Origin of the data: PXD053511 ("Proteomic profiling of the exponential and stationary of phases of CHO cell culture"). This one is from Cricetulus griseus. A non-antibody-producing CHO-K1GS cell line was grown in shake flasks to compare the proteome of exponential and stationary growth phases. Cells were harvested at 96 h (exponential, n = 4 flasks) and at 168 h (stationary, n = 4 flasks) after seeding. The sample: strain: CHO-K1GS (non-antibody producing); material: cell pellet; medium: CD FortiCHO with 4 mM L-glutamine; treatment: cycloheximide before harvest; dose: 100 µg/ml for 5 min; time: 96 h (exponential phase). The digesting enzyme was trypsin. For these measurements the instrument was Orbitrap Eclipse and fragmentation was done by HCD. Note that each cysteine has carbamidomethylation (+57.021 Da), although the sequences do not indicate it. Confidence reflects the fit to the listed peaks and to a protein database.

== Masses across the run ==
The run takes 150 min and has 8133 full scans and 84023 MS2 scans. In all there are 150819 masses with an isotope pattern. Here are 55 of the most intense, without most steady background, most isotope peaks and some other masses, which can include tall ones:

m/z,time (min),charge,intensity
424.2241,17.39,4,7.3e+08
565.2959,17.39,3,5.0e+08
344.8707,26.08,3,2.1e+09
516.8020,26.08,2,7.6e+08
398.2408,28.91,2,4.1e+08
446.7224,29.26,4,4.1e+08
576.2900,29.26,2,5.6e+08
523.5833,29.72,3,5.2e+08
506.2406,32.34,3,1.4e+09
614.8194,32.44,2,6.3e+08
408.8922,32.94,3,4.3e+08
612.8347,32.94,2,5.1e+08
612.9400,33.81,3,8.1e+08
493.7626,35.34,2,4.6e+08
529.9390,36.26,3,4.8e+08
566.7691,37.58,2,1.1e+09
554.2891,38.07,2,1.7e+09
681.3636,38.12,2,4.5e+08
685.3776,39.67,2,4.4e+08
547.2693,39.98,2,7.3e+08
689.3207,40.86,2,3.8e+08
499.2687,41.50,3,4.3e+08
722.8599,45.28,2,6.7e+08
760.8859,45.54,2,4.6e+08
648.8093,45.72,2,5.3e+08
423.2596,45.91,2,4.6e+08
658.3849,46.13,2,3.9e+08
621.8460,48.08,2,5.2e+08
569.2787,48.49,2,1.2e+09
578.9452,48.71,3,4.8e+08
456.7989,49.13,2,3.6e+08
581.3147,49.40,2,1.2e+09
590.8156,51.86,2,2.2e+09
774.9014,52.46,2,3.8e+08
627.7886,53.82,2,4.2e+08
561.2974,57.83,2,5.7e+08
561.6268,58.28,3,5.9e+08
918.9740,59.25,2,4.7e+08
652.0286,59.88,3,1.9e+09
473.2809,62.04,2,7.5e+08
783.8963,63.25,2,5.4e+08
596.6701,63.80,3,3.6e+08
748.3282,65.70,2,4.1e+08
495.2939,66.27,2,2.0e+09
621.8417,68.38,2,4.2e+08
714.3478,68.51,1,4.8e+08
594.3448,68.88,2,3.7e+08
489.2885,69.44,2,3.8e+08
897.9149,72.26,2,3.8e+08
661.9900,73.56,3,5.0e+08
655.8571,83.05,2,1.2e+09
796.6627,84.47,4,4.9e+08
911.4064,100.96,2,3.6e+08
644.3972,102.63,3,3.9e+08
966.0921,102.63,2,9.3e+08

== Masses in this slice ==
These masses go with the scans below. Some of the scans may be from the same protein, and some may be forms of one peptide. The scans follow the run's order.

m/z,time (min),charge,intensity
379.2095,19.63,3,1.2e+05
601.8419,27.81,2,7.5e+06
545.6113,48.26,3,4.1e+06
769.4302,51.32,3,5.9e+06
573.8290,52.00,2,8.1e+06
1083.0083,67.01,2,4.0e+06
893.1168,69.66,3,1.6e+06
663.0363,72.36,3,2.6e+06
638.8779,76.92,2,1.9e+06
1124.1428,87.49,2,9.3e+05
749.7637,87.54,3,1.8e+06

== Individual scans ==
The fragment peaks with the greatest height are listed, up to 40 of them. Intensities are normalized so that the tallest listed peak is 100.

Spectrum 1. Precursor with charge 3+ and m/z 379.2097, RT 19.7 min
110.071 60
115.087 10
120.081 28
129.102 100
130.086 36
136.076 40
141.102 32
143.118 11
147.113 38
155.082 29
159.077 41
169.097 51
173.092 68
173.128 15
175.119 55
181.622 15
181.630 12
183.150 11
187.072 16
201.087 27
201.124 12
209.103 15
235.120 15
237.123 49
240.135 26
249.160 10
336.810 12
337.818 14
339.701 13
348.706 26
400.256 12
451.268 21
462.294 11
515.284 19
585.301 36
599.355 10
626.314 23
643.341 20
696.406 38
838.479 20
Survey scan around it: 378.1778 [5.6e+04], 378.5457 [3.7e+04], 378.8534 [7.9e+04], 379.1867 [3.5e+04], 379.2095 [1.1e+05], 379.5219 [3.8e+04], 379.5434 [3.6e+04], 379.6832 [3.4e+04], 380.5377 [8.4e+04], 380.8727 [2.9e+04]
Ranked matches:
- AEPAAPHTTLK | near certain
From: MAU2 chromatid cohesion factor homolog (H671_1g1165, A0A061IQY6)
Identified fragments:
110.071 60 imm. H
115.087 10 none
120.081 28 none
129.102 100 y1-H2O
130.086 36 y1-NH3
136.076 40 none
141.102 32 none
143.118 11 none
147.113 38 y1
155.082 29 none
159.077 41 none
169.097 51 none
173.092 68 a2
173.128 15 none
175.119 55 none
181.622 15 none
181.630 12 none
183.150 11 none
187.072 16 none
201.087 27 b2
201.124 12 none
209.103 15 none
235.120 15 none
237.123 49 none
240.135 26 PAA internal
249.160 10 none
336.810 12 none
337.818 14 none
339.701 13 y6-H2O++
348.706 26 y6++
400.256 12 none
451.268 21 none
462.294 11 y4
515.284 19 none
585.301 36 none
599.355 10 y5
626.314 23 none
643.341 20 none
696.406 38 y6
838.479 20 y8

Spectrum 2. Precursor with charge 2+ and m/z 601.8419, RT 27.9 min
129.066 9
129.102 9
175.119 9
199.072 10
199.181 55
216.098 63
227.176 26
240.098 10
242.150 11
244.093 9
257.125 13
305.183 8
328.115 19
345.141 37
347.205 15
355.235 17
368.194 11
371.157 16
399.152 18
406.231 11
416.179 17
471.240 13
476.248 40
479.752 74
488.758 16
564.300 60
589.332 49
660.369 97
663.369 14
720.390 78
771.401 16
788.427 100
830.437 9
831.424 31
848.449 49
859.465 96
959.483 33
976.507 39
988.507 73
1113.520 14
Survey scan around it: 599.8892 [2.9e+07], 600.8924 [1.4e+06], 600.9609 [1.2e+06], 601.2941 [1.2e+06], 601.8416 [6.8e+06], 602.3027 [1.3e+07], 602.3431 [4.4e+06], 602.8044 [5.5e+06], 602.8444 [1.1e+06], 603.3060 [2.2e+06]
Ranked matches:
- LLQQGVGTTGTK | near certain
From: MAU2 chromatid cohesion factor homolog (H671_1g1165, A0A061IQY6)
Identified fragments:
129.066 9 none
129.102 9 y1-H2O
175.119 9 none
199.072 10 none
199.181 55 a2
216.098 63 none
227.176 26 b2
240.098 10 none
242.150 11 LQ internal
244.093 9 none
257.125 13 QQ internal
305.183 8 y3
328.115 19 none
345.141 37 none
347.205 15 none
355.235 17 b3
368.194 11 none
371.157 16 none
399.152 18 none
406.231 11 y4
416.179 17 none
471.240 13 none
476.248 40 none
479.752 74 y10-H2O++
488.758 16 y10++
564.300 60 y6
589.332 49 none
660.369 97 none
663.369 14 y7
720.390 78 y8
771.401 16 none
788.427 100 none
830.437 9 y9-H2O
831.424 31 y9-NH3
848.449 49 y9
859.465 96 none
959.483 33 y10-NH3
976.507 39 y10
988.507 73 none
1113.520 14 none

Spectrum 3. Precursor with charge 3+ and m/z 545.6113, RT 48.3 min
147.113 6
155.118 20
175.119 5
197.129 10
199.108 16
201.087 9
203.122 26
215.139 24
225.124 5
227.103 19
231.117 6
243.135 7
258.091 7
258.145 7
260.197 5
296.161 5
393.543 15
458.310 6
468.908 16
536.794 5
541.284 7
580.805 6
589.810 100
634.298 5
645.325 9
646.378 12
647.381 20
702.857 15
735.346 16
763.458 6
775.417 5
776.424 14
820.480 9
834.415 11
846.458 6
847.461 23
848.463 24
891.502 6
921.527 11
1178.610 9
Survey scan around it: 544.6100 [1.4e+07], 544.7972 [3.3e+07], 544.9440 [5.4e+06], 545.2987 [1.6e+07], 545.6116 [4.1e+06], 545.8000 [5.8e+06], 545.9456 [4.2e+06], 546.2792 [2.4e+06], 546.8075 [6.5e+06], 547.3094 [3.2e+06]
Ranked matches:
- VMPEPCTGPAHGLLR | near certain
From: MAU2 chromatid cohesion factor homolog (H671_1g1165, A0A061IQY6)
Identified fragments:
147.113 6 none
155.118 20 none
175.119 5 y1
197.129 10 none
199.108 16 PE-CO internal
201.087 9 none
203.122 26 a2
215.139 24 none
225.124 5 none
227.103 19 PE internal
231.117 6 b2
243.135 7 none
258.091 7 PC internal
258.145 7 none
260.197 5 none
296.161 5 none
393.543 15 none
458.310 6 y4
468.908 16 y13+++
536.794 5 none
541.284 7 y10++
580.805 6 y11-H2O++
589.810 100 y11++
634.298 5 none
645.325 9 y12-H2O++
646.378 12 none
647.381 20 none
702.857 15 y13++
735.346 16 none
763.458 6 y7
775.417 5 none
776.424 14 none
820.480 9 y8
834.415 11 none
846.458 6 none
847.461 23 none
848.463 24 none
891.502 6 none
921.527 11 y9
1178.610 9 y11

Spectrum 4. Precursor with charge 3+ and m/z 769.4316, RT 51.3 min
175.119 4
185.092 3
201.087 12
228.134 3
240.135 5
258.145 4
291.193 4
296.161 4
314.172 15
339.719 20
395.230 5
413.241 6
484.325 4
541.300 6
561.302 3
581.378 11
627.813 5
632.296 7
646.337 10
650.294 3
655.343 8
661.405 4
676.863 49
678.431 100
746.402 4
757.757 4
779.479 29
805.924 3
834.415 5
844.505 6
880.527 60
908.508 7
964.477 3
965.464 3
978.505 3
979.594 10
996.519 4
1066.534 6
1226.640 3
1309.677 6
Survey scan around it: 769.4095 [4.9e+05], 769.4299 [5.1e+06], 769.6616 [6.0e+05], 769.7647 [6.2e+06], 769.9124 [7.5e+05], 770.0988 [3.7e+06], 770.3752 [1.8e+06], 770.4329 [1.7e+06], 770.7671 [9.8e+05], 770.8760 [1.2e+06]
Ranked matches:
- EAIVQKPAASSGSTVTTPPPLVR | near certain
From: MAU2 chromatid cohesion factor homolog (H671_1g1165, A0A061IQY6)
Identified fragments:
175.119 4 y1
185.092 3 none
201.087 12 b2
228.134 3 VQ internal
240.135 5 PAA internal
258.145 4 none
291.193 4 y5++
296.161 4 b3-H2O
314.172 15 b3
339.719 20 y6++
395.230 5 b4-H2O
413.241 6 b4
484.325 4 y4
541.300 6 b5
561.302 3 b12-H2O++
581.378 11 y5
627.813 5 none
632.296 7 none
646.337 10 none
650.294 3 none
655.343 8 b14-H2O++
661.405 4 y6-NH3
676.863 49 none
678.431 100 y6
746.402 4 none
757.757 4 none
779.479 29 y7
805.924 3 b17-H2O++
834.415 5 none
844.505 6 none
880.527 60 y8
908.508 7 none
964.477 3 none
965.464 3 none
978.505 3 none
979.594 10 y9
996.519 4 none
1066.534 6 none
1226.640 3 b13
1309.677 6 b14-H2O

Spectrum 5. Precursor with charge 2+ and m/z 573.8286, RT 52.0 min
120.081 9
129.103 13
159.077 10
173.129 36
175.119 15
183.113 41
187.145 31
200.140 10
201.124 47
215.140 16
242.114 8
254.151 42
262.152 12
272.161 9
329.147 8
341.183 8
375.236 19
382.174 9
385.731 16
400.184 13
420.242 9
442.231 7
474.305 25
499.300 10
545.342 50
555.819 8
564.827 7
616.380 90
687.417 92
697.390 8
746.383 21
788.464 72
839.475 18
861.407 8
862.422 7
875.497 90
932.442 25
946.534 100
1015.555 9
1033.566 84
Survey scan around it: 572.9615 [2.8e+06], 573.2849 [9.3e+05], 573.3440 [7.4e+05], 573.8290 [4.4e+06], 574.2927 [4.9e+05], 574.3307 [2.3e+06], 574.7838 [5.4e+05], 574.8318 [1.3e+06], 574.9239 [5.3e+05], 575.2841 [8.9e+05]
Ranked matches:
- ISASTAAAVLSR | near certain
From: MAU2 chromatid cohesion factor homolog (H671_1g1165, A0A061IQY6)
Identified fragments:
120.081 9 none
129.103 13 none
159.077 10 SA internal
173.129 36 a2
175.119 15 y1
183.113 41 b2-H2O
187.145 31 none
200.140 10 none
201.124 47 b2
215.140 16 none
242.114 8 none
254.151 42 b3-H2O
262.152 12 y2
272.161 9 b3
329.147 8 none
341.183 8 b4-H2O
375.236 19 y3
382.174 9 none
385.731 16 y8-H2O++
400.184 13 none
420.242 9 none
442.231 7 b5-H2O
474.305 25 y4
499.300 10 none
545.342 50 y5
555.819 8 none
564.827 7 parent-H2O++
616.380 90 y6
687.417 92 y7
697.390 8 none
746.383 21 none
788.464 72 y8
839.475 18 none
861.407 8 none
862.422 7 none
875.497 90 y9
932.442 25 none
946.534 100 y10
1015.555 9 y11-H2O
1033.566 84 y11

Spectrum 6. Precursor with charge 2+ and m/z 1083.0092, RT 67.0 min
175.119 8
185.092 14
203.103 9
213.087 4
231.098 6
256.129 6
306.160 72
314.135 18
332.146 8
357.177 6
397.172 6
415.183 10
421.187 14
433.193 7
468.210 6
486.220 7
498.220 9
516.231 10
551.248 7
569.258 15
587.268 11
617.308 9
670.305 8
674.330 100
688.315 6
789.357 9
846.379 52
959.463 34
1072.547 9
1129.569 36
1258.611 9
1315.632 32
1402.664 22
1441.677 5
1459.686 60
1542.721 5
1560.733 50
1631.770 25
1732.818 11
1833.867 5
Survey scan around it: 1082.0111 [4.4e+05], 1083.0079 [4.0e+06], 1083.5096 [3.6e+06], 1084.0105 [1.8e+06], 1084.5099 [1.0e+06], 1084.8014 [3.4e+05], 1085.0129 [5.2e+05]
Ranked matches:
- TTETTATGSGEGLLGDGPVDMR | near certain
From: MAU2 chromatid cohesion factor homolog (H671_1g1165, A0A061IQY6)
Identified fragments:
175.119 8 y1
185.092 14 b2-H2O
203.103 9 b2
213.087 4 TE-H2O internal
231.098 6 TE internal
256.129 6 none
306.160 72 y2
314.135 18 b3-H2O
332.146 8 b3
357.177 6 GEGL internal
397.172 6 none
415.183 10 b4-H2O
421.187 14 y3
433.193 7 b4
468.210 6 none
486.220 7 none
498.220 9 none
516.231 10 b5-H2O
551.248 7 none
569.258 15 none
587.268 11 b6-H2O
617.308 9 y5
670.305 8 none
674.330 100 y6
688.315 6 b7-H2O
789.357 9 y7
846.379 52 y8
959.463 34 y9
1072.547 9 y10
1129.569 36 y11
1258.611 9 y12
1315.632 32 y13
1402.664 22 y14
1441.677 5 y15-H2O
1459.686 60 y15
1542.721 5 y16-H2O
1560.733 50 y16
1631.770 25 y17
1732.818 11 y18
1833.867 5 y19

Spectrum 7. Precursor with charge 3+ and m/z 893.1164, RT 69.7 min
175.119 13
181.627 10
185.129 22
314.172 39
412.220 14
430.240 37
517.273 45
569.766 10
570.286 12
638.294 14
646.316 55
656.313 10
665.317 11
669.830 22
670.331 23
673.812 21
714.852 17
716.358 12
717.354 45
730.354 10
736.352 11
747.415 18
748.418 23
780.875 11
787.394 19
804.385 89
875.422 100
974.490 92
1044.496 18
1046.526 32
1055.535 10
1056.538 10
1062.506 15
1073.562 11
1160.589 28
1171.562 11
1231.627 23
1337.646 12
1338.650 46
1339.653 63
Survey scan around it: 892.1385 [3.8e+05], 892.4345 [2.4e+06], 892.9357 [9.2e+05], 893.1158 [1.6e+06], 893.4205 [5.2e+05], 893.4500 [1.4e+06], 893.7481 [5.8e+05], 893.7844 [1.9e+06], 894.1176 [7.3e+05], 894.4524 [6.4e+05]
Ranked matches:
- GTTVASAQASSTPTSVASVVASAESPASR | near certain
From: MAU2 chromatid cohesion factor homolog (H671_1g1165, A0A061IQY6)
Identified fragments:
175.119 13 y1
181.627 10 none
185.129 22 none
314.172 39 none
412.220 14 b5-H2O
430.240 37 y4
517.273 45 y5
569.766 10 none
570.286 12 b7-H2O
638.294 14 none
646.316 55 y6
656.313 10 none
665.317 11 none
669.830 22 none
670.331 23 none
673.812 21 none
714.852 17 none
716.358 12 b8
717.354 45 y7
730.354 10 none
736.352 11 none
747.415 18 none
748.418 23 none
780.875 11 none
787.394 19 b9
804.385 89 y8
875.422 100 y9
974.490 92 y10
1044.496 18 b12-H2O
1046.526 32 none
1055.535 10 none
1056.538 10 y11-NH3
1062.506 15 b12
1073.562 11 y11
1160.589 28 y12
1171.562 11 none
1231.627 23 y13
1337.646 12 none
1338.650 46 none
1339.653 63 none

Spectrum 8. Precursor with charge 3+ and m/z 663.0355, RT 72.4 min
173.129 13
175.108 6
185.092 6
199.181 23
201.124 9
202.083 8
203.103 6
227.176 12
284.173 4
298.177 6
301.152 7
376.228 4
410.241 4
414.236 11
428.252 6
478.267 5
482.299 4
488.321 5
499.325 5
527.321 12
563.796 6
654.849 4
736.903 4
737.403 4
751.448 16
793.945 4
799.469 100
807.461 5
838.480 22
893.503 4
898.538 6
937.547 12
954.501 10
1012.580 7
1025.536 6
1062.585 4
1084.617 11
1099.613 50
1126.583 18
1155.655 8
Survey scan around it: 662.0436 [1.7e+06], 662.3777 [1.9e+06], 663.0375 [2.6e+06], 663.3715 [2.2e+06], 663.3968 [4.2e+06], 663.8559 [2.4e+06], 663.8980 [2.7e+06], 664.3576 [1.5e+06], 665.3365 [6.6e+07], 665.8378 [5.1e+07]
Ranked matches:
- TTLSTGGTLAFVSPSLAVHK | very likely
From: MAU2 chromatid cohesion factor homolog (H671_1g1165, A0A061IQY6)
Identified fragments:
173.129 13 none
175.108 6 a2
185.092 6 b2-H2O
199.181 23 none
201.124 9 none
202.083 8 none
203.103 6 b2
227.176 12 none
284.173 4 y2
298.177 6 b3-H2O
301.152 7 none
376.228 4 y7++
410.241 4 none
414.236 11 none
428.252 6 none
478.267 5 none
482.299 4 none
488.321 5 none
499.325 5 none
527.321 12 none
563.796 6 none
654.849 4 none
736.903 4 none
737.403 4 none
751.448 16 y7
793.945 4 none
799.469 100 none
807.461 5 none
838.480 22 y8
893.503 4 none
898.538 6 none
937.547 12 y9
954.501 10 none
1012.580 7 none
1025.536 6 none
1062.585 4 none
1084.617 11 y10
1099.613 50 none
1126.583 18 none
1155.655 8 y11
Likely interfering peptide: IISNVPVDSLIR/2 at m/z 663.40, with 227.18 [b2], 428.25 [b4], 488.32 [y4], 527.32 [b5], 799.47 [y7], 898.54 [y8], 1012.58 [y9], 1099.61 [y10]

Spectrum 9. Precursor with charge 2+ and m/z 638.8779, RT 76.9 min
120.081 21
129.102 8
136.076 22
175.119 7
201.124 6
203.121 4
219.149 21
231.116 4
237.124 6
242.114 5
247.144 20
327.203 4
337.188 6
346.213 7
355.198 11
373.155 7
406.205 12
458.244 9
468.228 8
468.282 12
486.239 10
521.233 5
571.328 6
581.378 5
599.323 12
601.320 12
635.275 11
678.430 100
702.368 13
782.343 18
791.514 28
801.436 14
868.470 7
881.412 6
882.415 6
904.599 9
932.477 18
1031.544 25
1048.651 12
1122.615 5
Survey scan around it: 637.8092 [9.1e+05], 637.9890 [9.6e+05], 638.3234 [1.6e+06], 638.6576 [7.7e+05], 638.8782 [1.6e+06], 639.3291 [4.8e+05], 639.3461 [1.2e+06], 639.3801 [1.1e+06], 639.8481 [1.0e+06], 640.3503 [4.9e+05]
Ranked matches:
- MPGSIIPPPLVR | near certain
From: MAU2 chromatid cohesion factor homolog (H671_1g1165, A0A061IQY6)
Identified fragments:
120.081 21 none
129.102 8 none
136.076 22 none
175.119 7 y1
201.124 6 none
203.121 4 none
219.149 21 none
231.116 4 none
237.124 6 none
242.114 5 PGS internal
247.144 20 none
327.203 4 none
337.188 6 none
346.213 7 none
355.198 11 PGSI internal
373.155 7 b4
406.205 12 none
458.244 9 a5
468.228 8 b5-H2O
468.282 12 PGSII internal
486.239 10 b5
521.233 5 none
571.328 6 a6
581.378 5 y5
599.323 12 b6
601.320 12 none
635.275 11 none
678.430 100 y6
702.368 13 none
782.343 18 none
791.514 28 y7
801.436 14 none
868.470 7 none
881.412 6 none
882.415 6 none
904.599 9 y8
932.477 18 none
1031.544 25 none
1048.651 12 y10
1122.615 5 none
Likely interfering peptide: DLKPVLDSYVFNDGSSR/3 at m/z 637.99, with 406.21 [y4], 521.23 [y5], 635.28 [y6], 782.34 [y7], 881.41 [y8], 1031.54 [b9]

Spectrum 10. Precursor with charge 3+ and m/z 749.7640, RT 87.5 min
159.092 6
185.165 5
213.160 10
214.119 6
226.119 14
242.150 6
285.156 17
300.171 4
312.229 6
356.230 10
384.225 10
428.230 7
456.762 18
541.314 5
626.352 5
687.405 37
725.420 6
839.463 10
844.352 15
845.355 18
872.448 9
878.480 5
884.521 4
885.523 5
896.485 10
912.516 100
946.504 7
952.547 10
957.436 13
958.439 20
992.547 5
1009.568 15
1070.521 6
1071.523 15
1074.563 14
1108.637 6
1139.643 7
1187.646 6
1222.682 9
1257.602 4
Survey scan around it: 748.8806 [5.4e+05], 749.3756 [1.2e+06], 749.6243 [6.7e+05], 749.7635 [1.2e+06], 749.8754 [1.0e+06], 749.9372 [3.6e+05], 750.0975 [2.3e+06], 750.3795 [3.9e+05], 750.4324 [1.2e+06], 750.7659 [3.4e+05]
Ranked matches:
- VANVPNTSLLVNIPQPTAASLK | very likely
From: MAU2 chromatid cohesion factor homolog (H671_1g1165, A0A061IQY6)
Identified fragments:
159.092 6 none
185.165 5 LV-CO internal
213.160 10 LV internal
214.119 6 NV internal
226.119 14 PQ internal
242.150 6 none
285.156 17 b3
300.171 4 none
312.229 6 none
356.230 10 a4
384.225 10 b4
428.230 7 none
456.762 18 y9++
541.314 5 none
626.352 5 PNTSLL internal
687.405 37 y7
725.420 6 none
839.463 10 none
844.352 15 none
845.355 18 none
872.448 9 none
878.480 5 b9-H2O
884.521 4 none
885.523 5 none
896.485 10 b9
912.516 100 y9
946.504 7 none
952.547 10 none
957.436 13 none
958.439 20 none
992.547 5 b10-NH3
1009.568 15 b10
1070.521 6 none
1071.523 15 none
1074.563 14 none
1108.637 6 b11
1139.643 7 y11
1187.646 6 none
1222.682 9 b12
1257.602 4 none
Likely interfering peptide: GALWILGEYCSTK/2 at m/z 749.38, with 242.15 [b3], 428.23 [b4], 541.31 [b5], 844.35 [y7], 957.44 [y8], 1070.52 [y9]

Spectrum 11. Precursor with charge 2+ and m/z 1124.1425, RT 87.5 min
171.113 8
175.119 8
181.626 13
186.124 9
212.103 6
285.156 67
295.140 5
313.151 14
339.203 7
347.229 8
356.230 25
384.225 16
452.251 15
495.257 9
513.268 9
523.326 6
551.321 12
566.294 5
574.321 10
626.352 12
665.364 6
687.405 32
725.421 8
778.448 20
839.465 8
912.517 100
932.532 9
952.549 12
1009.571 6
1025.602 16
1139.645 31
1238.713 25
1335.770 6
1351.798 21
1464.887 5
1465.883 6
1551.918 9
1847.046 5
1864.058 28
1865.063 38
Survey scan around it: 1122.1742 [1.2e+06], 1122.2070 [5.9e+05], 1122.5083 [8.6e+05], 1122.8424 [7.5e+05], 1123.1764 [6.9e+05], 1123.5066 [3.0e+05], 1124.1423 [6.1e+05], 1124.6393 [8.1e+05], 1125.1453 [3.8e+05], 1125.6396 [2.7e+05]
The same neutral mass as scan 10, in a different charge state and at about the same time. The peaks in common include that scan's b3, b4, b10, y7, y9 and y11.
Ranked matches:
- VANVPNTSLLVNIPQPTAASLK | near certain
From: MAU2 chromatid cohesion factor homolog (H671_1g1165, A0A061IQY6)
Identified fragments:
171.113 8 b2
175.119 8 none
181.626 13 none
186.124 9 none
212.103 6 PN internal
285.156 67 b3
295.140 5 PNT-H2O internal
313.151 14 PNT internal
339.203 7 IPQ internal
347.229 8 y3
356.230 25 a4
384.225 16 b4
452.251 15 none
495.257 9 PQPTA internal
513.268 9 PNTSL internal
523.326 6 none
551.321 12 none
566.294 5 PQPTAA internal
574.321 10 none
626.352 12 PNTSLL internal
665.364 6 none
687.405 32 y7
725.421 8 none
778.448 20 none
839.465 8 none
912.517 100 y9
932.532 9 y18++
952.549 12 none
1009.571 6 b10
1025.602 16 y10
1139.645 31 y11
1238.713 25 y12
1335.770 6 b13
1351.798 21 y13
1464.887 5 y14
1465.883 6 y14 13C
1551.918 9 y15
1847.046 5 y18-NH3
1864.058 28 y18
1865.063 38 y18 13C

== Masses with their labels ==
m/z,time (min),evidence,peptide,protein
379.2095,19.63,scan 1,AEPAAPHTTLK,MAU2 chromatid cohesion factor homolog (A0A061IQY6)
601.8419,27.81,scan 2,LLQQGVGTTGTK,MAU2 chromatid cohesion factor homolog (A0A061IQY6)
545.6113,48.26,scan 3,VMPEPCTGPAHGLLR,MAU2 chromatid cohesion factor homolog (A0A061IQY6)
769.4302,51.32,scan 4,EAIVQKPAASSGSTVTTPPPLVR,MAU2 chromatid cohesion factor homolog (A0A061IQY6)
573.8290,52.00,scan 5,ISASTAAAVLSR,MAU2 chromatid cohesion factor homolog (A0A061IQY6)
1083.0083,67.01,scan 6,TTETTATGSGEGLLGDGPVDMR,MAU2 chromatid cohesion factor homolog (A0A061IQY6)
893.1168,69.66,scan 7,GTTVASAQASSTPTSVASVVASAESPASR,MAU2 chromatid cohesion factor homolog (A0A061IQY6)
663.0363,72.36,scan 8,TTLSTGGTLAFVSPSLAVHK,MAU2 chromatid cohesion factor homolog (A0A061IQY6)
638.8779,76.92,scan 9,MPGSIIPPPLVR,MAU2 chromatid cohesion factor homolog (A0A061IQY6)
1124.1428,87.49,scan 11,VANVPNTSLLVNIPQPTAASLK,MAU2 chromatid cohesion factor homolog (A0A061IQY6)
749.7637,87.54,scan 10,VANVPNTSLLVNIPQPTAASLK,MAU2 chromatid cohesion factor homolog (A0A061IQY6)

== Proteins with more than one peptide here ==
- Scans 1, 2, 3, 4, 5, 6, 7, 8, 9, 10 and 11: 10 peptides of MAU2 chromatid cohesion factor homolog (H671_1g1165, A0A061IQY6). These scans cover residues 502-538, 625-647, 666-677, 745-795, 856-867, 930-952 and 1038-1057 of its 1085 residues.